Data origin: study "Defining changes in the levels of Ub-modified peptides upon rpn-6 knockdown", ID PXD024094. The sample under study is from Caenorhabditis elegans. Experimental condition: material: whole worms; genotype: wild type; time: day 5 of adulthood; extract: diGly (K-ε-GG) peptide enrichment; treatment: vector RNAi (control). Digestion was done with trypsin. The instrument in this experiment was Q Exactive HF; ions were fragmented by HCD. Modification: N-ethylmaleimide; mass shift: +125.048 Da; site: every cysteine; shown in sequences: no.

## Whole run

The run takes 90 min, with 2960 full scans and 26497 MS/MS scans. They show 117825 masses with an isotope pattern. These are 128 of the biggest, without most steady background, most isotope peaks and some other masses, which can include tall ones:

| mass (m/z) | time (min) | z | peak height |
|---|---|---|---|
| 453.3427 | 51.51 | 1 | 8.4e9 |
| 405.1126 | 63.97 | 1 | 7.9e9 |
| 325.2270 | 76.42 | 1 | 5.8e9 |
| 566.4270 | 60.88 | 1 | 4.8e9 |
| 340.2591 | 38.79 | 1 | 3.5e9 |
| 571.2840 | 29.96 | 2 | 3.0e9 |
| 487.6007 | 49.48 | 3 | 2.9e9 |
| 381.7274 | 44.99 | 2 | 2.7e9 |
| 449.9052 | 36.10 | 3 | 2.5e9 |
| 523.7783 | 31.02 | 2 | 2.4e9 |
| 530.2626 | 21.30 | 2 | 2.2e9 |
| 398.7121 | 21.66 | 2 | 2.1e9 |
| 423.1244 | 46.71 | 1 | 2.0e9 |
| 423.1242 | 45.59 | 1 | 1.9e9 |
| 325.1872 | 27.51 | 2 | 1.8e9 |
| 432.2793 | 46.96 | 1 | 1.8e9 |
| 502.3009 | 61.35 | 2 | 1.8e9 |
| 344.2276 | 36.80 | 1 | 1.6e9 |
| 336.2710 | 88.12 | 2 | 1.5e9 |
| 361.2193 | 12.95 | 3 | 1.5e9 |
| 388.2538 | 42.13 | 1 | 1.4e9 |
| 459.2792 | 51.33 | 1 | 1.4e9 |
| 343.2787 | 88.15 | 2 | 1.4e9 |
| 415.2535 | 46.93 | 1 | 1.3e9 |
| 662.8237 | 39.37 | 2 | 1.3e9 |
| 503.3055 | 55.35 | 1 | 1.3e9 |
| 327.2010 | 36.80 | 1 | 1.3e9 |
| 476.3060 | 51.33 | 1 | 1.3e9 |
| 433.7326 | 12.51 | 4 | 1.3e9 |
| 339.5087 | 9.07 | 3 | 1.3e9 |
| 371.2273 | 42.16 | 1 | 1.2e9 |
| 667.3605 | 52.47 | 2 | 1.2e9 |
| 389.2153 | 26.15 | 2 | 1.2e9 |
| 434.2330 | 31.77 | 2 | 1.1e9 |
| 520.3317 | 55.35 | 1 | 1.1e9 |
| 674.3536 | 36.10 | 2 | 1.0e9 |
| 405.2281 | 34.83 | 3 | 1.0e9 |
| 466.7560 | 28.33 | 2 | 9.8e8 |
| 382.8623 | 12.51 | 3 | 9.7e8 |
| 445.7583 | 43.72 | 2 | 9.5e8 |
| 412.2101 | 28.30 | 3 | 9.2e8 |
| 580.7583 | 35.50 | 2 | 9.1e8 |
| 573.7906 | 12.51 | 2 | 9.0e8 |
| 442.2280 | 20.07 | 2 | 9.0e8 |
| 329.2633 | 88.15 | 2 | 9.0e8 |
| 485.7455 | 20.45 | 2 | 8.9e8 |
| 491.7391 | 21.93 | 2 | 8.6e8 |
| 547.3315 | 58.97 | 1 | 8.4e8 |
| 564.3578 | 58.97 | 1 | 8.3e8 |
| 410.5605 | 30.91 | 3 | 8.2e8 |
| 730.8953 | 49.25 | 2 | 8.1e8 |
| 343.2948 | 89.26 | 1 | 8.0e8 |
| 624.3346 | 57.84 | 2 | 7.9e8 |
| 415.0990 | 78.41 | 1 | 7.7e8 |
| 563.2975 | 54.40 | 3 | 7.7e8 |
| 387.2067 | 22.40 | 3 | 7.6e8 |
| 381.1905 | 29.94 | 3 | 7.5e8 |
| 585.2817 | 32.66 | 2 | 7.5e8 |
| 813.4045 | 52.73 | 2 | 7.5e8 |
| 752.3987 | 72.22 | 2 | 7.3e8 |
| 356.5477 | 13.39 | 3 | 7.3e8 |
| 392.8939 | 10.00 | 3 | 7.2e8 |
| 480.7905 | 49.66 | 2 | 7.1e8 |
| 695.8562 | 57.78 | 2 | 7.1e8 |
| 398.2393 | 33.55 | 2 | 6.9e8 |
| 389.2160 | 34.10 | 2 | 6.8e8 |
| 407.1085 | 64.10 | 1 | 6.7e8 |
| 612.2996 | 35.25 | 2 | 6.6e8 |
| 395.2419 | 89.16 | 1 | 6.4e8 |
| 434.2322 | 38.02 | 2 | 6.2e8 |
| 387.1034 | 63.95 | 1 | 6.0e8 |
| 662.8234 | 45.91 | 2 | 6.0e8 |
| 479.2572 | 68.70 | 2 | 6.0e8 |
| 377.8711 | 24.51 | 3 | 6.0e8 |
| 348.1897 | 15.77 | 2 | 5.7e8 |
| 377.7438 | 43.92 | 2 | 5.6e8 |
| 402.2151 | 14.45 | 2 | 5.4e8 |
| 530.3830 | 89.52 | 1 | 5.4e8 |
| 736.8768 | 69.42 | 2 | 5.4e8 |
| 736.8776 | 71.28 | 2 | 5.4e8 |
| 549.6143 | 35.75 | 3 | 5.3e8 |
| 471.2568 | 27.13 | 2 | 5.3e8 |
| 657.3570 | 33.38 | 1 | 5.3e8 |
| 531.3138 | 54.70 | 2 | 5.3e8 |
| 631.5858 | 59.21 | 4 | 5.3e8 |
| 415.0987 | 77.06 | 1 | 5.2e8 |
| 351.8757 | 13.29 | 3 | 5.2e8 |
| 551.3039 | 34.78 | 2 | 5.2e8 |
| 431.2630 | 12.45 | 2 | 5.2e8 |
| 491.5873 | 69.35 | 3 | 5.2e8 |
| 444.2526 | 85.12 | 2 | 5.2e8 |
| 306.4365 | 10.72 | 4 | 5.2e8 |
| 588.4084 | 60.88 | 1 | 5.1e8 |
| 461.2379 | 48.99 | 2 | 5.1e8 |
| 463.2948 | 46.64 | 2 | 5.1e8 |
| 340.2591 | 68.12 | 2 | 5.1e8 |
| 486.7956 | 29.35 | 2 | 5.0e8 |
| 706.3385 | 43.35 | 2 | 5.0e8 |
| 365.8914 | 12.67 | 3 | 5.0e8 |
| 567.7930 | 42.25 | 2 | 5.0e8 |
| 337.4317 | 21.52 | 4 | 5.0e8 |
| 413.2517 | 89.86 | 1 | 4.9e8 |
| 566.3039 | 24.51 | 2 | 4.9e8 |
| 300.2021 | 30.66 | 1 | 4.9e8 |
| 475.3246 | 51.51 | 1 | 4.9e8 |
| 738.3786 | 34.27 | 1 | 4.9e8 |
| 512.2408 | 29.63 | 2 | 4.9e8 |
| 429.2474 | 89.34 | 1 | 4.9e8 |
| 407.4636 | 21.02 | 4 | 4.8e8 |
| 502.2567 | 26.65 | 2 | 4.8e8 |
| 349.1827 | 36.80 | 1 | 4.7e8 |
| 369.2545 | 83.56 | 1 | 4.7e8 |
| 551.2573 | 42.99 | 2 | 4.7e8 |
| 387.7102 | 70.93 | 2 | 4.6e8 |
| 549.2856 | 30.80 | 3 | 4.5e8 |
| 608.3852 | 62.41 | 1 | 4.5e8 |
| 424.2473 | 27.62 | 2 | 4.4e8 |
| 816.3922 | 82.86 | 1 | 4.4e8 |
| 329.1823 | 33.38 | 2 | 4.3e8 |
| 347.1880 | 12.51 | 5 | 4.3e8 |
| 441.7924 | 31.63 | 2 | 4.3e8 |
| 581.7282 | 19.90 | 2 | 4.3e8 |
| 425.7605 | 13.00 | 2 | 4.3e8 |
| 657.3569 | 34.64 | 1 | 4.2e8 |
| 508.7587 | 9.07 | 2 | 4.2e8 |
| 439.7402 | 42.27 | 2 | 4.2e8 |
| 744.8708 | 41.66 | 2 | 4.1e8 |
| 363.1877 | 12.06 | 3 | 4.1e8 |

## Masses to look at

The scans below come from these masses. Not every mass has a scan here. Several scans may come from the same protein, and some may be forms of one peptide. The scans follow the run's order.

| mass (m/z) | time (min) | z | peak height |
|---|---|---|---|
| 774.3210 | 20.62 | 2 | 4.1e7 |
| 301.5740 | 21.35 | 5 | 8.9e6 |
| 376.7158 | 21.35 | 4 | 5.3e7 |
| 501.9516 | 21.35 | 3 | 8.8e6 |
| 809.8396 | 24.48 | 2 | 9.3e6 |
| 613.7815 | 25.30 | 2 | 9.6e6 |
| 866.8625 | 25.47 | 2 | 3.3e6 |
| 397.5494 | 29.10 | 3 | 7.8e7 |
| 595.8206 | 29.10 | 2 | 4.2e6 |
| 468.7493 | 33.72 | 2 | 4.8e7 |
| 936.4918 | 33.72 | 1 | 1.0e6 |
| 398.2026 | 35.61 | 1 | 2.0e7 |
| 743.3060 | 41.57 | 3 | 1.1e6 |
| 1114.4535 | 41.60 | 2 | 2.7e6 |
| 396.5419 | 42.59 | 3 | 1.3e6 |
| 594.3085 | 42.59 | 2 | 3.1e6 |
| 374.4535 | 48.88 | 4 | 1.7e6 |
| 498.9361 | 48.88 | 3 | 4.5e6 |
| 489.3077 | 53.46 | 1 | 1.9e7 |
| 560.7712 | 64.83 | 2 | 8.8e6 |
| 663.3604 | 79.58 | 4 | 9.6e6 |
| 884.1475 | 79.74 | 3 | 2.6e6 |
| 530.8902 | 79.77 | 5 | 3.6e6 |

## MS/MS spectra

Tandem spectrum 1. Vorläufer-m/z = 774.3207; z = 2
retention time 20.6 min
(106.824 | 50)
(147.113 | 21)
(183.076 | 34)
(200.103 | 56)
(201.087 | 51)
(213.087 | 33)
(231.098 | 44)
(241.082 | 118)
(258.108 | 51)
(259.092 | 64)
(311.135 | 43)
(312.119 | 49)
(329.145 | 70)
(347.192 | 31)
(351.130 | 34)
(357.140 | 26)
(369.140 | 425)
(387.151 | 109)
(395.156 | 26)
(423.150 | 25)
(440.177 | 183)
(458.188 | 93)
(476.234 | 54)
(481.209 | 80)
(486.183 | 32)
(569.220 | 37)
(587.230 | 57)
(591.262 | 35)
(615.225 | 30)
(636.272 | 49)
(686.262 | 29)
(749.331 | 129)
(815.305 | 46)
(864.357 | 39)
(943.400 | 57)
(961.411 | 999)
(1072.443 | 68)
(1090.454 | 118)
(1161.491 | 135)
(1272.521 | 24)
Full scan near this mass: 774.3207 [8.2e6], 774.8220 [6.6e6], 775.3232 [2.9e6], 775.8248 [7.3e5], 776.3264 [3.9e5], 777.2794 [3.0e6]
Candidate: EEQAEPDGTDEAEK [0.99]
Fragment matches:
(106.824 | 50) [?]
(147.113 | 21) [y1+]
(183.076 | 34) [internal AE-H2O]
(200.103 | 56) [internal QA]
(201.087 | 51) [internal AE]
(213.087 | 33) [internal PD]
(231.098 | 44) [a2+]
(241.082 | 118) [b2-H2O+]
(258.108 | 51) [internal EQ]
(259.092 | 64) [b2+]
(311.135 | 43) [internal EQA-H2O]
(312.119 | 49) [?]
(329.145 | 70) [internal EQA]
(347.192 | 31) [y3+]
(351.130 | 34) [?]
(357.140 | 26) [?]
(369.140 | 425) [b3-H2O+]
(387.151 | 109) [b3+]
(395.156 | 26) [?]
(423.150 | 25) [?]
(440.177 | 183) [b4-H2O+]
(458.188 | 93) [b4+]
(476.234 | 54) [y4+]
(481.209 | 80) [y9++]
(486.183 | 32) [internal PDGTD]
(569.220 | 37) [b5-H2O+]
(587.230 | 57) [b5+]
(591.262 | 35) [y5+]
(615.225 | 30) [internal PDGTDE]
(636.272 | 49) [y12-H2O++]
(686.262 | 29) [?]
(749.331 | 129) [y7+]
(815.305 | 46) [?]
(864.357 | 39) [y8+]
(943.400 | 57) [y9-H2O+]
(961.411 | 999) [y9+]
(1072.443 | 68) [y10-H2O+]
(1090.454 | 118) [y10+]
(1161.491 | 135) [y11+]
(1272.521 | 24) [y12-NH3+]

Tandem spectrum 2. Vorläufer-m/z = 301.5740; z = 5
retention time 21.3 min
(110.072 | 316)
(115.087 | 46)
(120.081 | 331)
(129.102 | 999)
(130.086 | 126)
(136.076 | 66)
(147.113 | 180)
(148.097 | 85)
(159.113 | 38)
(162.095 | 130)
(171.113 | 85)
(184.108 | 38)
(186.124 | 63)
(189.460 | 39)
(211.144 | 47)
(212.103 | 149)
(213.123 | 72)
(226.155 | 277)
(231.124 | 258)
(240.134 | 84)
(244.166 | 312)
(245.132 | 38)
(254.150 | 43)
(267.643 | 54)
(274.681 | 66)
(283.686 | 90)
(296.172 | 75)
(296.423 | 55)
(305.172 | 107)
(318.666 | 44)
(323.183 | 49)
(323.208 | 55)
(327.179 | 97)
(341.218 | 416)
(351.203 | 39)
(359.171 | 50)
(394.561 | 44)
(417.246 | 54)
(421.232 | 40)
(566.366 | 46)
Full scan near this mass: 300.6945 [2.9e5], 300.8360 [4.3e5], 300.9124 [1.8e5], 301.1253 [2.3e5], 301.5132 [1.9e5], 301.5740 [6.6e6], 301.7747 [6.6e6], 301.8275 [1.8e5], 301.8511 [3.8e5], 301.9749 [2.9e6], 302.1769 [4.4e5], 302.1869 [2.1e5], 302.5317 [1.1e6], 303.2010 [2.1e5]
Candidate: GKHPNFEKPKPPK [0.99]
Fragment matches:
(110.072 | 316) [H immonium]
(115.087 | 46) [?]
(120.081 | 331) [F immonium]
(129.102 | 999) [y1-H2O+]
(130.086 | 126) [y1-NH3+]
(136.076 | 66) [?]
(147.113 | 180) [y1+]
(148.097 | 85) [?]
(159.113 | 38) [?]
(162.095 | 130) [b3++]
(171.113 | 85) [y3++]
(184.108 | 38) [internal PN-CO]
(186.124 | 63) [b2+]
(189.460 | 39) [y5+++]
(211.144 | 47) [?]
(212.103 | 149) [internal PN]
(213.123 | 72) [?]
(226.155 | 277) [y2-H2O+]
(231.124 | 258) [?]
(240.134 | 84) [?]
(244.166 | 312) [y2+]
(245.132 | 38) [?]
(254.150 | 43) [?]
(267.643 | 54) [b5++]
(274.681 | 66) [?]
(283.686 | 90) [y5++]
(296.172 | 75) [?]
(296.423 | 55) [?]
(305.172 | 107) [b3-H2O+]
(318.666 | 44) [?]
(323.183 | 49) [b3+]
(323.208 | 55) [y3-H2O+]
(327.179 | 97) [?]
(341.218 | 416) [y3+]
(351.203 | 39) [?]
(359.171 | 50) [internal PNF]
(394.561 | 44) [y10+++]
(417.246 | 54) [?]
(421.232 | 40) [?]
(566.366 | 46) [y5+]

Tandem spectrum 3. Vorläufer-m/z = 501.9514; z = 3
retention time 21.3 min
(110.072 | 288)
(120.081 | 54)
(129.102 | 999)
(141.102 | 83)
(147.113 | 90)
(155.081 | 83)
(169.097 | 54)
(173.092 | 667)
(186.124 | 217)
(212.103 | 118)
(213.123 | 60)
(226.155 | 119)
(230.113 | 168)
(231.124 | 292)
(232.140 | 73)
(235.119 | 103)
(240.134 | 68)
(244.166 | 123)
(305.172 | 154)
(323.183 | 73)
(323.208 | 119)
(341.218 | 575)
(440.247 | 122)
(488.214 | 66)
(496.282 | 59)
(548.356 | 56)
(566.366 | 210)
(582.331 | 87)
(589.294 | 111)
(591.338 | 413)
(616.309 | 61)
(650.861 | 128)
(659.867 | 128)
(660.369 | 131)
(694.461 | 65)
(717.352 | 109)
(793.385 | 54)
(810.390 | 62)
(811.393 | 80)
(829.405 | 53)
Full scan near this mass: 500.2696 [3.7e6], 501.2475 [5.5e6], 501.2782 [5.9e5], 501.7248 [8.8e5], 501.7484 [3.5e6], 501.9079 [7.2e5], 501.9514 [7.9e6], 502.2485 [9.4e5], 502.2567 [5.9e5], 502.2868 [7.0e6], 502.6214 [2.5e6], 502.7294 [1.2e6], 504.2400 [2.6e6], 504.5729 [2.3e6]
The same neutral mass as scan 2, in a different charge state and at about the same time. Recurring here: scan 2's b2+, b3+, y1+, y2+, y3+ and y5+.
Candidate: GKHPNFEKPKPPK [0.99]
Fragment matches:
(110.072 | 288) [H immonium]
(120.081 | 54) [F immonium]
(129.102 | 999) [y1-H2O+]
(141.102 | 83) [?]
(147.113 | 90) [y1+]
(155.081 | 83) [?]
(169.097 | 54) [b2-NH3+]
(173.092 | 667) [?]
(186.124 | 217) [b2+]
(212.103 | 118) [internal PN]
(213.123 | 60) [?]
(226.155 | 119) [y2-H2O+]
(230.113 | 168) [?]
(231.124 | 292) [?]
(232.140 | 73) [?]
(235.119 | 103) [internal HP]
(240.134 | 68) [?]
(244.166 | 123) [y2+]
(305.172 | 154) [b3-H2O+]
(323.183 | 73) [b3+]
(323.208 | 119) [y3-H2O+]
(341.218 | 575) [y3+]
(440.247 | 122) [y11+++]
(488.214 | 66) [internal PNFE]
(496.282 | 59) [parent-NH3+++]
(548.356 | 56) [?]
(566.366 | 210) [y5+]
(582.331 | 87) [y10-H2O++]
(589.294 | 111) [?]
(591.338 | 413) [y10++]
(616.309 | 61) [internal PNFEK]
(650.861 | 128) [y11-H2O++]
(659.867 | 128) [y11++]
(660.369 | 131) [y11++ iso1]
(694.461 | 65) [y6+]
(717.352 | 109) [?]
(793.385 | 54) [?]
(810.390 | 62) [b7+]
(811.393 | 80) [?]
(829.405 | 53) [?]

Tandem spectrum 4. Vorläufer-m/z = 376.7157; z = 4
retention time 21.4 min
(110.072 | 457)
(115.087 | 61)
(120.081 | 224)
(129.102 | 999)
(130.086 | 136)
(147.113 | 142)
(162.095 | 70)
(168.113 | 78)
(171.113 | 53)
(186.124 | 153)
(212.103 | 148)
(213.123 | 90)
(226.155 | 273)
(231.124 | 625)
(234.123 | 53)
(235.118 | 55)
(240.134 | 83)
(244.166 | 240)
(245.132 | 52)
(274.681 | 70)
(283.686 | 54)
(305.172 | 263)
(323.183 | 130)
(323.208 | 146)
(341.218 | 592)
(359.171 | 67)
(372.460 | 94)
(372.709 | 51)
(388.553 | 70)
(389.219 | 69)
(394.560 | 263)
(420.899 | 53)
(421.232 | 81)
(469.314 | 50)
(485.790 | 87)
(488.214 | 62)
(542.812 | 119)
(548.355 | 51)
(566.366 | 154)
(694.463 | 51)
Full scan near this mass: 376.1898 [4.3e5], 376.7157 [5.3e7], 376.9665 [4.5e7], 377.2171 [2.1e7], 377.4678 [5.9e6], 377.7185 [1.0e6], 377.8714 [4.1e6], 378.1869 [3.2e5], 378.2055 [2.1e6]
Same neutral mass as scan 2, in a different charge state and at about the same time. Recurring here: that scan's b3++, y1+, y2+, y3+, y3++, y5+, y5++ and y10+++.
Candidate: GKHPNFEKPKPPK [0.99]
Fragment matches:
(110.072 | 457) [H immonium]
(115.087 | 61) [?]
(120.081 | 224) [F immonium]
(129.102 | 999) [y1-H2O+]
(130.086 | 136) [y1-NH3+]
(147.113 | 142) [y1+]
(162.095 | 70) [b3++]
(168.113 | 78) [b2-H2O+]
(171.113 | 53) [y3++]
(186.124 | 153) [b2+]
(212.103 | 148) [internal PN]
(213.123 | 90) [?]
(226.155 | 273) [y2-H2O+]
(231.124 | 625) [?]
(234.123 | 53) [?]
(235.118 | 55) [internal HP]
(240.134 | 83) [?]
(244.166 | 240) [y2+]
(245.132 | 52) [?]
(274.681 | 70) [?]
(283.686 | 54) [y5++]
(305.172 | 263) [b3-H2O+]
(323.183 | 130) [b3+]
(323.208 | 146) [y3-H2O+]
(341.218 | 592) [y3+]
(359.171 | 67) [internal PNF]
(372.460 | 94) [parent-NH3++++]
(372.709 | 51) [parent-NH3++++ iso1]
(388.553 | 70) [b10+++]
(389.219 | 69) [?]
(394.560 | 263) [y10+++]
(420.899 | 53) [b11+++]
(421.232 | 81) [b11+++ iso1]
(469.314 | 50) [y4+]
(485.790 | 87) [y8++]
(488.214 | 62) [internal PNFE]
(542.812 | 119) [y9++]
(548.355 | 51) [?]
(566.366 | 154) [y5+]
(694.463 | 51) [y6+]

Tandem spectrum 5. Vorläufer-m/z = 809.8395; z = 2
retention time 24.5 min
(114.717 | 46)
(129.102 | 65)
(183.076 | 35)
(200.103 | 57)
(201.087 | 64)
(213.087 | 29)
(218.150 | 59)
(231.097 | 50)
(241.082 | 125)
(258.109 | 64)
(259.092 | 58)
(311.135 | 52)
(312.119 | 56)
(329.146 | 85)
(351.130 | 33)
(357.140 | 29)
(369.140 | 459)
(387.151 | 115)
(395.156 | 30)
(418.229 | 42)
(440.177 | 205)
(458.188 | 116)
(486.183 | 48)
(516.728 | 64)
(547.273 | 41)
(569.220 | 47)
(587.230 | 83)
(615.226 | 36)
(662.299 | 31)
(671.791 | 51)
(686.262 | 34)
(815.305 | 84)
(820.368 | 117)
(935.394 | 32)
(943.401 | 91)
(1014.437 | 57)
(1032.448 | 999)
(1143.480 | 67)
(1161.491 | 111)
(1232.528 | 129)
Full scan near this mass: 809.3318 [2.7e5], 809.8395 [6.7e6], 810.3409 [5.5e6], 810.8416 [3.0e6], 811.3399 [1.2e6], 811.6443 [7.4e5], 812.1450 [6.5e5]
Compared with scan 1, the neutral mass is about 71.04 Da heavier. Shared peaks include scan 1's b2+, b3+, b4+ and b5+. Moved by the same mass: that scan's y1+ to 218.150 (y2+ here), y3+ to 418.229 (y4+ here), y4+ to 547.273 (y5+ here), y5+ to 662.299 (y6+ here), y7+ to 820.368 (y8+ here).
Candidate: EEQAEPDGTDEAEKA [0.99]
Fragment matches:
(114.717 | 46) [?]
(129.102 | 65) [?]
(183.076 | 35) [internal AE-H2O]
(200.103 | 57) [internal QA]
(201.087 | 64) [internal AE]
(213.087 | 29) [internal PD]
(218.150 | 59) [y2+]
(231.097 | 50) [a2+]
(241.082 | 125) [b2-H2O+]
(258.109 | 64) [internal EQ]
(259.092 | 58) [b2+]
(311.135 | 52) [internal EQA-H2O]
(312.119 | 56) [?]
(329.146 | 85) [internal EQA]
(351.130 | 33) [?]
(357.140 | 29) [?]
(369.140 | 459) [b3-H2O+]
(387.151 | 115) [b3+]
(395.156 | 30) [?]
(418.229 | 42) [y4+]
(440.177 | 205) [b4-H2O+]
(458.188 | 116) [b4+]
(486.183 | 48) [internal PDGTD]
(516.728 | 64) [y10++]
(547.273 | 41) [y5+]
(569.220 | 47) [b5-H2O+]
(587.230 | 83) [b5+]
(615.226 | 36) [internal PDGTDE]
(662.299 | 31) [y6+]
(671.791 | 51) [y13-H2O++]
(686.262 | 34) [?]
(815.305 | 84) [?]
(820.368 | 117) [y8+]
(935.394 | 32) [y9+]
(943.401 | 91) [?]
(1014.437 | 57) [y10-H2O+]
(1032.448 | 999) [y10+]
(1143.480 | 67) [y11-H2O+]
(1161.491 | 111) [y11+]
(1232.528 | 129) [y12+]

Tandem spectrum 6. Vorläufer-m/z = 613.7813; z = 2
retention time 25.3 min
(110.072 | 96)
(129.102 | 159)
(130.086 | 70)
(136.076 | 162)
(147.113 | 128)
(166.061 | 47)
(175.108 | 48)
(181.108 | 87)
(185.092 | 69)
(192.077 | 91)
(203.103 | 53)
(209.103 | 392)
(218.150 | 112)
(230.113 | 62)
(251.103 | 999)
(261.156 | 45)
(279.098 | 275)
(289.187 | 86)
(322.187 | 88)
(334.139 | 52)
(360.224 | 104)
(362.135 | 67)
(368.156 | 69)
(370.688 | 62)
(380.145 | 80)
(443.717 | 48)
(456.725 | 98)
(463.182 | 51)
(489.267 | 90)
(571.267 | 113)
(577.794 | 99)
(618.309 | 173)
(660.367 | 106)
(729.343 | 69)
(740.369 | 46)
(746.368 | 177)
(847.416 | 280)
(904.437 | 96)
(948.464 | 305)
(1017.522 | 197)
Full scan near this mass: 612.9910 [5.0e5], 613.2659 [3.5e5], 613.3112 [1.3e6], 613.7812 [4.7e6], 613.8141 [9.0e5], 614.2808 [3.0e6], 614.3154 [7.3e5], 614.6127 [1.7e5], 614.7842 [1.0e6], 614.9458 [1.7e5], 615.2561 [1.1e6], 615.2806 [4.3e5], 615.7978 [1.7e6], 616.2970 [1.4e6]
Candidate: DYTTQEEAAAK [0.99]
Fragment matches:
(110.072 | 96) [?]
(129.102 | 159) [y1-H2O+]
(130.086 | 70) [y1-NH3+]
(136.076 | 162) [Y immonium]
(147.113 | 128) [y1+]
(166.061 | 47) [?]
(175.108 | 48) [internal TT-CO]
(181.108 | 87) [?]
(185.092 | 69) [internal TT-H2O]
(192.077 | 91) [?]
(203.103 | 53) [internal TT]
(209.103 | 392) [?]
(218.150 | 112) [y2+]
(230.113 | 62) [internal TQ]
(251.103 | 999) [a2+]
(261.156 | 45) [?]
(279.098 | 275) [b2+]
(289.187 | 86) [y3+]
(322.187 | 88) [?]
(334.139 | 52) [?]
(360.224 | 104) [y4+]
(362.135 | 67) [b3-H2O+]
(368.156 | 69) [?]
(370.688 | 62) [?]
(380.145 | 80) [b3+]
(443.717 | 48) [?]
(456.725 | 98) [?]
(463.182 | 51) [b4-H2O+]
(489.267 | 90) [y5+]
(571.267 | 113) [?]
(577.794 | 99) [?]
(618.309 | 173) [y6+]
(660.367 | 106) [?]
(729.343 | 69) [y7-NH3+]
(740.369 | 46) [?]
(746.368 | 177) [y7+]
(847.416 | 280) [y8+]
(904.437 | 96) [?]
(948.464 | 305) [y9+]
(1017.522 | 197) [?]

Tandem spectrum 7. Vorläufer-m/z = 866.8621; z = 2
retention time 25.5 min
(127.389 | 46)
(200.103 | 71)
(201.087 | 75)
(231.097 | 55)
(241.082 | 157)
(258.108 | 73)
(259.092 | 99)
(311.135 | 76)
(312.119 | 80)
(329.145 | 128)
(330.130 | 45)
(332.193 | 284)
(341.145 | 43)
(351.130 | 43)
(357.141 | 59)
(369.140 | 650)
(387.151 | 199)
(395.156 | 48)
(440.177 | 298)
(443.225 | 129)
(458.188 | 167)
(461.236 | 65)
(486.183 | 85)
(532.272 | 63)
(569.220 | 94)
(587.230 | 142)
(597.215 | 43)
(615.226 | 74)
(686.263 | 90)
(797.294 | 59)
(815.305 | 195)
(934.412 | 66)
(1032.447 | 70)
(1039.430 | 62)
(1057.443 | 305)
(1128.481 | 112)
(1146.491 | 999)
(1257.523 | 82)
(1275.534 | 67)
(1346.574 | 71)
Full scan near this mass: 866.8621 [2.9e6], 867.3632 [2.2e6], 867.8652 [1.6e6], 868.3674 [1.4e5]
Relative to scan 5, the neutral mass is about 114.05 Da heavier. Recurring here: that scan's b2+, b3+, b4+ and b5+. Shifted by that mass: that scan's y2+ to 332.193, y4+ to 532.272, y8+ to 934.412, y10+ to 1146.491, y11+ to 1275.534.
Candidate: EEQAEPDGTDEAEK[+114.0429]A [0.99]
Fragment matches:
(127.389 | 46) [?]
(200.103 | 71) [internal QA]
(201.087 | 75) [internal AE]
(231.097 | 55) [a2+]
(241.082 | 157) [b2-H2O+]
(258.108 | 73) [internal EQ]
(259.092 | 99) [b2+]
(311.135 | 76) [internal EQA-H2O]
(312.119 | 80) [internal EAE-H2O]
(329.145 | 128) [internal EQA]
(330.130 | 45) [internal EAE]
(332.193 | 284) [y2+]
(341.145 | 43) [?]
(351.130 | 43) [?]
(357.141 | 59) [?]
(369.140 | 650) [b3-H2O+]
(387.151 | 199) [b3+]
(395.156 | 48) [?]
(440.177 | 298) [b4-H2O+]
(443.225 | 129) [y3-H2O+]
(458.188 | 167) [b4+]
(461.236 | 65) [y3+]
(486.183 | 85) [internal PDGTD]
(532.272 | 63) [y4+]
(569.220 | 94) [b5-H2O+]
(587.230 | 142) [b5+]
(597.215 | 43) [?]
(615.226 | 74) [internal PDGTDE]
(686.263 | 90) [?]
(797.294 | 59) [?]
(815.305 | 195) [?]
(934.412 | 66) [y8+]
(1032.447 | 70) [?]
(1039.430 | 62) [?]
(1057.443 | 305) [?]
(1128.481 | 112) [y10-H2O+]
(1146.491 | 999) [y10+]
(1257.523 | 82) [y11-H2O+]
(1275.534 | 67) [y11+]
(1346.574 | 71) [y12+]

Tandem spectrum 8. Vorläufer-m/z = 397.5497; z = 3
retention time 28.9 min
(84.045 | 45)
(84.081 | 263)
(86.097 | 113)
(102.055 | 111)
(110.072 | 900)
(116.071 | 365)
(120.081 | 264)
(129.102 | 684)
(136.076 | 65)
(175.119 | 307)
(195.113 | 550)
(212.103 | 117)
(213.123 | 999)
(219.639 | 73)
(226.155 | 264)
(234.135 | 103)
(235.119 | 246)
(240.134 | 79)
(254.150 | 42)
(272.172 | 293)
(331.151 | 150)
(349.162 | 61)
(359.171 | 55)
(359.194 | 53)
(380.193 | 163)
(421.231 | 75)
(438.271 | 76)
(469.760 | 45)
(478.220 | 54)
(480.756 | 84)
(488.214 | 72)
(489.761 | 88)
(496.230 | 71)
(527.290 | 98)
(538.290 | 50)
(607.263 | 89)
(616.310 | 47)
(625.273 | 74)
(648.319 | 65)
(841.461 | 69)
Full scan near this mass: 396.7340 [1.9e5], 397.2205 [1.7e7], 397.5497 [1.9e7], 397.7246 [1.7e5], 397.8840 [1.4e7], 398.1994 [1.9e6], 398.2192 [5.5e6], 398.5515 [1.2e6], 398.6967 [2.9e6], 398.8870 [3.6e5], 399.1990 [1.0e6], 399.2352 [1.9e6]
Candidate: HPNFEKPKPP [0.99]
Fragment matches:
(84.045 | 45) [E-H2O immonium]
(84.081 | 263) [K-NH3 immonium]
(86.097 | 113) [?]
(102.055 | 111) [E immonium]
(110.072 | 900) [H immonium]
(116.071 | 365) [y1+]
(120.081 | 264) [F immonium]
(129.102 | 684) [?]
(136.076 | 65) [?]
(175.119 | 307) [?]
(195.113 | 550) [y2-H2O+]
(212.103 | 117) [internal PN]
(213.123 | 999) [y2+]
(219.639 | 73) [y4++]
(226.155 | 264) [internal KP]
(234.135 | 103) [?]
(235.119 | 246) [b2+]
(240.134 | 79) [?]
(254.150 | 42) [?]
(272.172 | 293) [?]
(331.151 | 150) [b3-H2O+]
(349.162 | 61) [b3+]
(359.171 | 55) [internal PNF]
(359.194 | 53) [?]
(380.193 | 163) [?]
(421.231 | 75) [?]
(438.271 | 76) [y4+]
(469.760 | 45) [y8-H2O++]
(478.220 | 54) [b4-H2O+]
(480.756 | 84) [b8-H2O++]
(488.214 | 72) [internal PNFE]
(489.761 | 88) [b8++]
(496.230 | 71) [b4+]
(527.290 | 98) [y9++]
(538.290 | 50) [b9++]
(607.263 | 89) [b5-H2O+]
(616.310 | 47) [internal PNFEK]
(625.273 | 74) [b5+]
(648.319 | 65) [?]
(841.461 | 69) [?]

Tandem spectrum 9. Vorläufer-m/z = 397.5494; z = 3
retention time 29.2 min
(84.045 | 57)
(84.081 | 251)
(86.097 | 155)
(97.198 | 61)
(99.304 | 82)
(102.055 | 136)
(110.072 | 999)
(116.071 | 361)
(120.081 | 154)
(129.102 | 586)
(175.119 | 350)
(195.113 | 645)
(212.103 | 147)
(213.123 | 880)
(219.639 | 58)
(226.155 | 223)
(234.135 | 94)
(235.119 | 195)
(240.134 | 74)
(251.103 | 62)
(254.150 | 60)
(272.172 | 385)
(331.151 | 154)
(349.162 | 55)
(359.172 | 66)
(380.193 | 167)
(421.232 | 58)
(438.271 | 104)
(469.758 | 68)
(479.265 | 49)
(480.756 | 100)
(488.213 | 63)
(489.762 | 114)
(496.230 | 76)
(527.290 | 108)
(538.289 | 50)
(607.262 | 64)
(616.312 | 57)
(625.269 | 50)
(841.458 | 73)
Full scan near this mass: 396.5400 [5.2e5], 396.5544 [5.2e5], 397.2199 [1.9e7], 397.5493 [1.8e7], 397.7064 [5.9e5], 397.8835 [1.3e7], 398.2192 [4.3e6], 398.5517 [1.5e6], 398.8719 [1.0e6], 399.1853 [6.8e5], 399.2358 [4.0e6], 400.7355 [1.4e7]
The same precursor as scan 8 and at about the same time. Recurring here: scan 8's b5+, b8++, b9++, y1+, y2+, y4+, y4++ and y9++.
Candidate: HPNFEKPKPP [0.99]
Fragment matches:
(84.045 | 57) [E-H2O immonium]
(84.081 | 251) [K-NH3 immonium]
(86.097 | 155) [?]
(97.198 | 61) [?]
(99.304 | 82) [?]
(102.055 | 136) [E immonium]
(110.072 | 999) [H immonium]
(116.071 | 361) [y1+]
(120.081 | 154) [F immonium]
(129.102 | 586) [?]
(175.119 | 350) [?]
(195.113 | 645) [y2-H2O+]
(212.103 | 147) [internal PN]
(213.123 | 880) [y2+]
(219.639 | 58) [y4++]
(226.155 | 223) [internal KP]
(234.135 | 94) [?]
(235.119 | 195) [b2+]
(240.134 | 74) [?]
(251.103 | 62) [?]
(254.150 | 60) [?]
(272.172 | 385) [?]
(331.151 | 154) [b3-H2O+]
(349.162 | 55) [b3+]
(359.172 | 66) [internal PNF]
(380.193 | 167) [?]
(421.232 | 58) [?]
(438.271 | 104) [y4+]
(469.758 | 68) [y8-H2O++]
(479.265 | 49) [?]
(480.756 | 100) [b8-H2O++]
(488.213 | 63) [internal PNFE]
(489.762 | 114) [b8++]
(496.230 | 76) [b4+]
(527.290 | 108) [y9++]
(538.289 | 50) [b9++]
(607.262 | 64) [b5-H2O+]
(616.312 | 57) [internal PNFEK]
(625.269 | 50) [b5+]
(841.458 | 73) [?]

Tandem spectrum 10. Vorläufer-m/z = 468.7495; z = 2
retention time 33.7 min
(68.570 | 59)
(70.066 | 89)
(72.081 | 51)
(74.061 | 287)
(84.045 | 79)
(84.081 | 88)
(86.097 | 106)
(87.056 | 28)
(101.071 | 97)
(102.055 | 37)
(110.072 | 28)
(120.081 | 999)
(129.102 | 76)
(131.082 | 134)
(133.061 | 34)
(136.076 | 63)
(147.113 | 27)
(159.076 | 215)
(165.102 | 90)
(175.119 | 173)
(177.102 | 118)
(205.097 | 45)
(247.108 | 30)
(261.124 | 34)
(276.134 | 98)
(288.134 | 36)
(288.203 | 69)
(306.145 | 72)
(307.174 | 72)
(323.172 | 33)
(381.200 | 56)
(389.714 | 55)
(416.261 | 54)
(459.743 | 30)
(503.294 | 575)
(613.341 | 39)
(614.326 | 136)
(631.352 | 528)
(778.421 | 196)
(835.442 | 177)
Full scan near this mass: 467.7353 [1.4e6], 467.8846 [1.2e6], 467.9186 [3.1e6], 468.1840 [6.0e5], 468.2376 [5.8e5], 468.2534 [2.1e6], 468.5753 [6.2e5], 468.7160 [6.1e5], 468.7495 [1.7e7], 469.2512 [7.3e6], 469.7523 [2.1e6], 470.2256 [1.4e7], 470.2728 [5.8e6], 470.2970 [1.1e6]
Candidate: TGFQSQIR [0.99]
Fragment matches:
(68.570 | 59) [?]
(70.066 | 89) [?]
(72.081 | 51) [?]
(74.061 | 287) [a1+]
(84.045 | 79) [Q-NH3 immonium]
(84.081 | 88) [?]
(86.097 | 106) [L/I immonium]
(87.056 | 28) [?]
(101.071 | 97) [Q immonium]
(102.055 | 37) [?]
(110.072 | 28) [?]
(120.081 | 999) [F immonium]
(129.102 | 76) [?]
(131.082 | 134) [a2+]
(133.061 | 34) [?]
(136.076 | 63) [?]
(147.113 | 27) [?]
(159.076 | 215) [b2+]
(165.102 | 90) [?]
(175.119 | 173) [y1+]
(177.102 | 118) [internal GF-CO]
(205.097 | 45) [internal GF]
(247.108 | 30) [?]
(261.124 | 34) [?]
(276.134 | 98) [internal FQ]
(288.134 | 36) [b3-H2O+]
(288.203 | 69) [y2+]
(306.145 | 72) [b3+]
(307.174 | 72) [y5-H2O++]
(323.172 | 33) [?]
(381.200 | 56) [y6-NH3++]
(389.714 | 55) [y6++]
(416.261 | 54) [y3+]
(459.743 | 30) [parent-H2O++]
(503.294 | 575) [y4+]
(613.341 | 39) [y5-H2O+]
(614.326 | 136) [y5-NH3+]
(631.352 | 528) [y5+]
(778.421 | 196) [y6+]
(835.442 | 177) [y7+]

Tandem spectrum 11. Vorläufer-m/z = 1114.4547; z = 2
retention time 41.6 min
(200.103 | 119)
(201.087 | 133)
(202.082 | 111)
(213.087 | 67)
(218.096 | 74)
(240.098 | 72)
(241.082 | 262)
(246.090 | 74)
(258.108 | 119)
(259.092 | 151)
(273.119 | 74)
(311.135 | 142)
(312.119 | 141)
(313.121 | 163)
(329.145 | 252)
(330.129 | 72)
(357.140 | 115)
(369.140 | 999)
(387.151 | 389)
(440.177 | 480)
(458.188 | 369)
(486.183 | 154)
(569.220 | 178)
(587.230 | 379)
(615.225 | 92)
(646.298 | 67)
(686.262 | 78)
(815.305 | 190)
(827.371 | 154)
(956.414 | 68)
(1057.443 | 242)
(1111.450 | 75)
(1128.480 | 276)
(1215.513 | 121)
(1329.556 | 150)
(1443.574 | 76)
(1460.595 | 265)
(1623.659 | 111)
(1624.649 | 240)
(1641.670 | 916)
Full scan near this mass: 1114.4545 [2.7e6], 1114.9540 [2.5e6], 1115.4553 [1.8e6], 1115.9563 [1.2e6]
Against scan 7, this peptide measures about 495.19 Da heavier. The peaks in common include that scan's b2+, b3+, b4+ and b5+. Shifted by that mass: that scan's y2+ to 827.371 (y6+ here), y3+ to 956.414 (y7+ here), y10+ to 1641.670 (y14+ here).
Candidate: EEQAEPDGTDEAEK[+114.0429]ASNMY [0.90]
Fragment matches:
(200.103 | 119) [internal QA]
(201.087 | 133) [internal AE]
(202.082 | 111) [internal SN]
(213.087 | 67) [internal PD]
(218.096 | 74) [internal NM-CO]
(240.098 | 72) [internal EQ-H2O]
(241.082 | 262) [b2-H2O+]
(246.090 | 74) [internal NM]
(258.108 | 119) [internal EQ]
(259.092 | 151) [b2+]
(273.119 | 74) [internal ASN]
(311.135 | 142) [internal EQA-H2O]
(312.119 | 141) [internal EAE-H2O]
(313.121 | 163) [y2+]
(329.145 | 252) [internal EQA]
(330.129 | 72) [internal EAE]
(357.140 | 115) [?]
(369.140 | 999) [b3-H2O+]
(387.151 | 389) [b3+]
(440.177 | 480) [b4-H2O+]
(458.188 | 369) [b4+]
(486.183 | 154) [internal PDGTD]
(569.220 | 178) [b5-H2O+]
(587.230 | 379) [b5+]
(615.225 | 92) [internal PDGTDE]
(646.298 | 67) [?]
(686.262 | 78) [?]
(815.305 | 190) [?]
(827.371 | 154) [y6+]
(956.414 | 68) [y7+]
(1057.443 | 242) [?]
(1111.450 | 75) [?]
(1128.480 | 276) [?]
(1215.513 | 121) [?]
(1329.556 | 150) [?]
(1443.574 | 76) [?]
(1460.595 | 265) [?]
(1623.659 | 111) [y14-H2O+]
(1624.649 | 240) [y14-NH3+]
(1641.670 | 916) [y14+]

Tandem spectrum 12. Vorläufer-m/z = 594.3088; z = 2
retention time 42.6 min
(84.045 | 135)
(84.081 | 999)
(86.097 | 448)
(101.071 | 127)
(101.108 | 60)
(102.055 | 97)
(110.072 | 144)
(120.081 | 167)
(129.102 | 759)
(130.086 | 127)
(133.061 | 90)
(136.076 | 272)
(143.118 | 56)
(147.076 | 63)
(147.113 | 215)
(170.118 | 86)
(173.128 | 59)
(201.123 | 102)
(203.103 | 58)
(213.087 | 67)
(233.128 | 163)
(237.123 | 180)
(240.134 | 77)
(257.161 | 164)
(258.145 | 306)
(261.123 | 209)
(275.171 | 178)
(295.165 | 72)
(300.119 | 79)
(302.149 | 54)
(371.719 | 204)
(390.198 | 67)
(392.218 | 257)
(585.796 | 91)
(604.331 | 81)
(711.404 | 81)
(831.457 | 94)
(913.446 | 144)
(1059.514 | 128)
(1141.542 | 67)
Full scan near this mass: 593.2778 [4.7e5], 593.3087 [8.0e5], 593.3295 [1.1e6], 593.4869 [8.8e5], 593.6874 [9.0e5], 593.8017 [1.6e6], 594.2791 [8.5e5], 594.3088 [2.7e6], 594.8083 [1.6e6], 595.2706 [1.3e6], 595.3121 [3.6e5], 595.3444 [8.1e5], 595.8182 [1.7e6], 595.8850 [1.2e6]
Candidate: KCNLTLDQK [0.99]
Fragment matches:
(84.045 | 135) [Q-NH3 immonium]
(84.081 | 999) [K-NH3 immonium]
(86.097 | 448) [L/I immonium]
(101.071 | 127) [Q immonium]
(101.108 | 60) [a1+]
(102.055 | 97) [?]
(110.072 | 144) [?]
(120.081 | 167) [?]
(129.102 | 759) [y1-H2O+]
(130.086 | 127) [y1-NH3+]
(133.061 | 90) [?]
(136.076 | 272) [?]
(143.118 | 56) [?]
(147.076 | 63) [?]
(147.113 | 215) [y1+]
(170.118 | 86) [?]
(173.128 | 59) [?]
(201.123 | 102) [?]
(203.103 | 58) [?]
(213.087 | 67) [?]
(233.128 | 163) [?]
(237.123 | 180) [?]
(240.134 | 77) [?]
(257.161 | 164) [y2-H2O+]
(258.145 | 306) [y2-NH3+]
(261.123 | 209) [?]
(275.171 | 178) [y2+]
(295.165 | 72) [?]
(300.119 | 79) [?]
(302.149 | 54) [?]
(371.719 | 204) [?]
(390.198 | 67) [y3+]
(392.218 | 257) [?]
(585.796 | 91) [parent-NH3++]
(604.331 | 81) [y5+]
(711.404 | 81) [?]
(831.457 | 94) [y7+]
(913.446 | 144) [b7+]
(1059.514 | 128) [y8+]
(1141.542 | 67) [?]

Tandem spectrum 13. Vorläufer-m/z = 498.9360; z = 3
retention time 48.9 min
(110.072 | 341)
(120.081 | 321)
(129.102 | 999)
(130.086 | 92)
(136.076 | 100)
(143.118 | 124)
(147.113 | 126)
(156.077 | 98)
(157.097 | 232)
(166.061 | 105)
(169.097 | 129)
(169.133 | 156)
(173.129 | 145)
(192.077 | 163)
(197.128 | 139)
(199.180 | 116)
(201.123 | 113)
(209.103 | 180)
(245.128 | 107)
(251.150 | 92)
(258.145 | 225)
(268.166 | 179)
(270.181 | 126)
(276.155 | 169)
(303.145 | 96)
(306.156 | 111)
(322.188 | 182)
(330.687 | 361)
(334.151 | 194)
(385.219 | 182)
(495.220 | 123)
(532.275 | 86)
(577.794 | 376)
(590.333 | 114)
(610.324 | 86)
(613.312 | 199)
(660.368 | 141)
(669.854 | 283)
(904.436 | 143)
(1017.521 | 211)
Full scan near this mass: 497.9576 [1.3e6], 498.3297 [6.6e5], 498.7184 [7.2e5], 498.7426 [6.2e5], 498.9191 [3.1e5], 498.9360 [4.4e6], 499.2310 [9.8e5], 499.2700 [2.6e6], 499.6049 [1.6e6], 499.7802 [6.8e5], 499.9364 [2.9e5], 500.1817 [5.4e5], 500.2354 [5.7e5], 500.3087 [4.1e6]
Candidate: GVLAHLEDIRDEK [0.99]
Fragment matches:
(110.072 | 341) [H immonium]
(120.081 | 321) [?]
(129.102 | 999) [a2+]
(130.086 | 92) [y1-NH3+]
(136.076 | 100) [?]
(143.118 | 124) [?]
(147.113 | 126) [y1+]
(156.077 | 98) [?]
(157.097 | 232) [b2+]
(166.061 | 105) [?]
(169.097 | 129) [?]
(169.133 | 156) [?]
(173.129 | 145) [?]
(192.077 | 163) [?]
(197.128 | 139) [?]
(199.180 | 116) [?]
(201.123 | 113) [?]
(209.103 | 180) [internal AH]
(245.128 | 107) [?]
(251.150 | 92) [internal HL]
(258.145 | 225) [y2-H2O+]
(268.166 | 179) [?]
(270.181 | 126) [b3+]
(276.155 | 169) [y2+]
(303.145 | 96) [?]
(306.156 | 111) [?]
(322.188 | 182) [internal LAH]
(330.687 | 361) [y5++]
(334.151 | 194) [?]
(385.219 | 182) [internal DIR]
(495.220 | 123) [internal HLED]
(532.275 | 86) [?]
(577.794 | 376) [y9++]
(590.333 | 114) [?]
(610.324 | 86) [b11++]
(613.312 | 199) [y10++]
(660.368 | 141) [y5+]
(669.854 | 283) [y11++]
(904.436 | 143) [y7+]
(1017.521 | 211) [y8+]

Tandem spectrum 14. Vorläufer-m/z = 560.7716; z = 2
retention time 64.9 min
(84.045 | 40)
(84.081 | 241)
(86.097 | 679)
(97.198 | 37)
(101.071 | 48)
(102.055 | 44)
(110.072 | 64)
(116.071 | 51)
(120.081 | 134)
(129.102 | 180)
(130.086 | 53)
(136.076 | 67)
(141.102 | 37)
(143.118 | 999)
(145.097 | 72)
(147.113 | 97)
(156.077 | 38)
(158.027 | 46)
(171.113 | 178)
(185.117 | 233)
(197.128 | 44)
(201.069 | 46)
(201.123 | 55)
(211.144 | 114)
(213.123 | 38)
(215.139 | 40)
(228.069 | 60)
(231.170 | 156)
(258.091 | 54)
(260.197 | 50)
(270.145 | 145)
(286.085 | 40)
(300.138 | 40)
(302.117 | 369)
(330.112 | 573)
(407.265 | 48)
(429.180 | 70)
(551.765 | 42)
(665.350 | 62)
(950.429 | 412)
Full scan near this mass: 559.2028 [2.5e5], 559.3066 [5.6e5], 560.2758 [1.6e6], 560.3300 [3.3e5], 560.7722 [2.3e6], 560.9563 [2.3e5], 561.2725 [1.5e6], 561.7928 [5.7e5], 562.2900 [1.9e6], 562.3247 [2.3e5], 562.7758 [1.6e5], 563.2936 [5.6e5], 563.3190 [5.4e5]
Candidate: GIGCEEFLK [0.99]
Fragment matches:
(84.045 | 40) [E-H2O immonium]
(84.081 | 241) [K-NH3 immonium]
(86.097 | 679) [L/I immonium]
(97.198 | 37) [?]
(101.071 | 48) [?]
(102.055 | 44) [E immonium]
(110.072 | 64) [?]
(116.071 | 51) [?]
(120.081 | 134) [F immonium]
(129.102 | 180) [y1-H2O+]
(130.086 | 53) [y1-NH3+]
(136.076 | 67) [?]
(141.102 | 37) [?]
(143.118 | 999) [a2+]
(145.097 | 72) [?]
(147.113 | 97) [y1+]
(156.077 | 38) [?]
(158.027 | 46) [?]
(171.113 | 178) [b2+]
(185.117 | 233) [?]
(197.128 | 44) [?]
(201.069 | 46) [?]
(201.123 | 55) [?]
(211.144 | 114) [?]
(213.123 | 38) [?]
(215.139 | 40) [?]
(228.069 | 60) [?]
(231.170 | 156) [?]
(258.091 | 54) [internal GC-CO]
(260.197 | 50) [y2+]
(270.145 | 145) [?]
(286.085 | 40) [internal GC]
(300.138 | 40) [?]
(302.117 | 369) [?]
(330.112 | 573) [?]
(407.265 | 48) [y3+]
(429.180 | 70) [?]
(551.765 | 42) [parent-H2O++]
(665.350 | 62) [y5+]
(950.429 | 412) [y7+]

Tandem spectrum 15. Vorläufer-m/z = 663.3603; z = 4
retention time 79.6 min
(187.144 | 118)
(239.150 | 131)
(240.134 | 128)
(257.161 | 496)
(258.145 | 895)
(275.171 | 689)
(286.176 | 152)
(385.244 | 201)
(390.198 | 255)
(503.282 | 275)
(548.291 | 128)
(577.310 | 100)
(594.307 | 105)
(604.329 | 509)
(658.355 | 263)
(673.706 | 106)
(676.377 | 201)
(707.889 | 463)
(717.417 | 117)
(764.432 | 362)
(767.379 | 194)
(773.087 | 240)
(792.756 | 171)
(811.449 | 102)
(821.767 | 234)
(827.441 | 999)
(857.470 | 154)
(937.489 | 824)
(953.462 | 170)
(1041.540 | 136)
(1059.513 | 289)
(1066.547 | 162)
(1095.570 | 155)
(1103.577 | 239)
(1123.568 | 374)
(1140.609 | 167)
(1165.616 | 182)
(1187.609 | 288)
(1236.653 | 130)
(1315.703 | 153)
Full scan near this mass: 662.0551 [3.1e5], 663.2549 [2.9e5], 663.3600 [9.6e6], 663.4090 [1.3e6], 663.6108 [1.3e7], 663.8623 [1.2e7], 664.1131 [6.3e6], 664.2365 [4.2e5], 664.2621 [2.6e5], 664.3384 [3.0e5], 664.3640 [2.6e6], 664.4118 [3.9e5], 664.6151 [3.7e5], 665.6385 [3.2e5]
Compared with scan 12, this peptide measures about 1462.81 Da heavier. Recurring here: that scan's y2+, y3+, y5+ and y8+.
Candidate: GLYSRVFNWLVKKCNLTLDQK [0.99]
Fragment matches:
(187.144 | 118) [?]
(239.150 | 131) [?]
(240.134 | 128) [?]
(257.161 | 496) [y2-H2O+]
(258.145 | 895) [y2-NH3+]
(275.171 | 689) [y2+]
(286.176 | 152) [?]
(385.244 | 201) [?]
(390.198 | 255) [y3+]
(503.282 | 275) [y4+]
(548.291 | 128) [?]
(577.310 | 100) [b5+]
(594.307 | 105) [y9++]
(604.329 | 509) [y5+]
(658.355 | 263) [y10++]
(673.706 | 106) [?]
(676.377 | 201) [b6+]
(707.889 | 463) [y11++]
(717.417 | 117) [y6+]
(764.432 | 362) [y12++]
(767.379 | 194) [?]
(773.087 | 240) [y18+++]
(792.756 | 171) [b19+++]
(811.449 | 102) [?]
(821.767 | 234) [?]
(827.441 | 999) [y19+++]
(857.470 | 154) [y13++]
(937.489 | 824) [b8+]
(953.462 | 170) [?]
(1041.540 | 136) [?]
(1059.513 | 289) [y8+]
(1066.547 | 162) [?]
(1095.570 | 155) [a9+]
(1103.577 | 239) [?]
(1123.568 | 374) [b9+]
(1140.609 | 167) [?]
(1165.616 | 182) [?]
(1187.609 | 288) [y9+]
(1236.653 | 130) [b10+]
(1315.703 | 153) [y10+]

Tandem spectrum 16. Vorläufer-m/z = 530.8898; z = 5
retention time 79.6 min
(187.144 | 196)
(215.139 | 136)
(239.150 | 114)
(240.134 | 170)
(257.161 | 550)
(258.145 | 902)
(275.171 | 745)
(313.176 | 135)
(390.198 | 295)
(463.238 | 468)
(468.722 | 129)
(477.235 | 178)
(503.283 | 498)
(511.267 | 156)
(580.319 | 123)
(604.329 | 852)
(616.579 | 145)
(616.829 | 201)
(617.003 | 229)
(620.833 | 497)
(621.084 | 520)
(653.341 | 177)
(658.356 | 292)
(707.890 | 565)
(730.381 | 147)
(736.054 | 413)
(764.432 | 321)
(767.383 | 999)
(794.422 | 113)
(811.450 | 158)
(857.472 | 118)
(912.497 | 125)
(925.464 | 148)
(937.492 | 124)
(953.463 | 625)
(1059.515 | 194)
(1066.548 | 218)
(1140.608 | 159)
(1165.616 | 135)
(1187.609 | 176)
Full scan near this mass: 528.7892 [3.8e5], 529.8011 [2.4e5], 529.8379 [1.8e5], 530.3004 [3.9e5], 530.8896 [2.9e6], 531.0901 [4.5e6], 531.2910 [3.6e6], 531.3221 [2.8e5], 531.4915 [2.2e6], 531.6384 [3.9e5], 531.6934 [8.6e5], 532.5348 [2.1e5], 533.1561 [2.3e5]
The same neutral mass as scan 15, in a different charge state and at about the same time. Recurring here: that scan's y4+, y5+, y8+, y9+, y10++, y11++, y12++ and y13++.
Candidate: GLYSRVFNWLVKKCNLTLDQK [0.99]
Fragment matches:
(187.144 | 196) [internal LT-CO]
(215.139 | 136) [internal LT]
(239.150 | 114) [?]
(240.134 | 170) [?]
(257.161 | 550) [y2-H2O+]
(258.145 | 902) [y2-NH3+]
(275.171 | 745) [y2+]
(313.176 | 135) [?]
(390.198 | 295) [y3+]
(463.238 | 468) [?]
(468.722 | 129) [?]
(477.235 | 178) [?]
(503.283 | 498) [y4+]
(511.267 | 156) [?]
(580.319 | 123) [?]
(604.329 | 852) [y5+]
(616.579 | 145) [?]
(616.829 | 201) [?]
(617.003 | 229) [?]
(620.833 | 497) [?]
(621.084 | 520) [?]
(653.341 | 177) [?]
(658.356 | 292) [y10++]
(707.890 | 565) [y11++]
(730.381 | 147) [?]
(736.054 | 413) [?]
(764.432 | 321) [y12++]
(767.383 | 999) [?]
(794.422 | 113) [?]
(811.450 | 158) [?]
(857.472 | 118) [y13++]
(912.497 | 125) [?]
(925.464 | 148) [?]
(937.492 | 124) [b8+]
(953.463 | 625) [?]
(1059.515 | 194) [y8+]
(1066.548 | 218) [?]
(1140.608 | 159) [?]
(1165.616 | 135) [?]
(1187.609 | 176) [y9+]

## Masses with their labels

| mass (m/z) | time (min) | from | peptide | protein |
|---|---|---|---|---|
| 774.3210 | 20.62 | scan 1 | EEQAEPDGTDEAEK | unc-54 |
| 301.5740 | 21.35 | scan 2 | GKHPNFEKPKPPK | unc-54 (or a close relative) |
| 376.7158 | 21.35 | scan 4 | GKHPNFEKPKPPK | unc-54 (or a close relative) |
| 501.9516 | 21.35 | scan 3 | GKHPNFEKPKPPK | unc-54 (or a close relative) |
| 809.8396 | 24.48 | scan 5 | EEQAEPDGTDEAEKA | unc-54 |
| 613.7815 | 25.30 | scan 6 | DYTTQEEAAAK | unc-54 |
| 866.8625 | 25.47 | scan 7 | EEQAEPDGTDEAEK[+114.0429]A | unc-54 |
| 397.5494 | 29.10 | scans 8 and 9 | HPNFEKPKPP | unc-54 (or a close relative) |
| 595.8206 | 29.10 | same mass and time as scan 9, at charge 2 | HPNFEKPKPP | unc-54 (or a close relative) |
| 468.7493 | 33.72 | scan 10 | TGFQSQIR | unc-54 |
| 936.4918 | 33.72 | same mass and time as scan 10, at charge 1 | TGFQSQIR | unc-54 |
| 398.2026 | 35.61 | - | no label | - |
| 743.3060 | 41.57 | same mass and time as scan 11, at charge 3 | EEQAEPDGTDEAEK[+114.0429]ASNMY | unc-54 |
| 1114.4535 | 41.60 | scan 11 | EEQAEPDGTDEAEK[+114.0429]ASNMY | unc-54 |
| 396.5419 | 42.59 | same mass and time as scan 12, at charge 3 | KCNLTLDQK | unc-54 (or a close relative) |
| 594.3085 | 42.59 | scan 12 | KCNLTLDQK | unc-54 (or a close relative) |
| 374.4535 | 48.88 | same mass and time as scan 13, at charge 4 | GVLAHLEDIRDEK | unc-54 |
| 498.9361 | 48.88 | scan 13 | GVLAHLEDIRDEK | unc-54 |
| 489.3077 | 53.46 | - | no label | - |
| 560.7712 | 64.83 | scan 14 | GIGCEEFLK | unc-54 |
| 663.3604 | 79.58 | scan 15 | GLYSRVFNWLVKKCNLTLDQK | unc-54 |
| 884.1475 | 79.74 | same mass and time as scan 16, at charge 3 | GLYSRVFNWLVKKCNLTLDQK | unc-54 |
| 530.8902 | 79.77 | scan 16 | GLYSRVFNWLVKKCNLTLDQK | unc-54 |

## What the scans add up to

- Scans 1, 2, 3, 4, 5, 6, 7, 8, 9, 10, 11, 12, 13, 14, 15 and 16: 11 peptides of Myosin-4 (unc-54, P02566). These scans cover residues 368-395, 428-448, 557-569, 624-634, 777-789 and 795-802 of its 1963 residues. 3 of the peptides could also come from a close relative.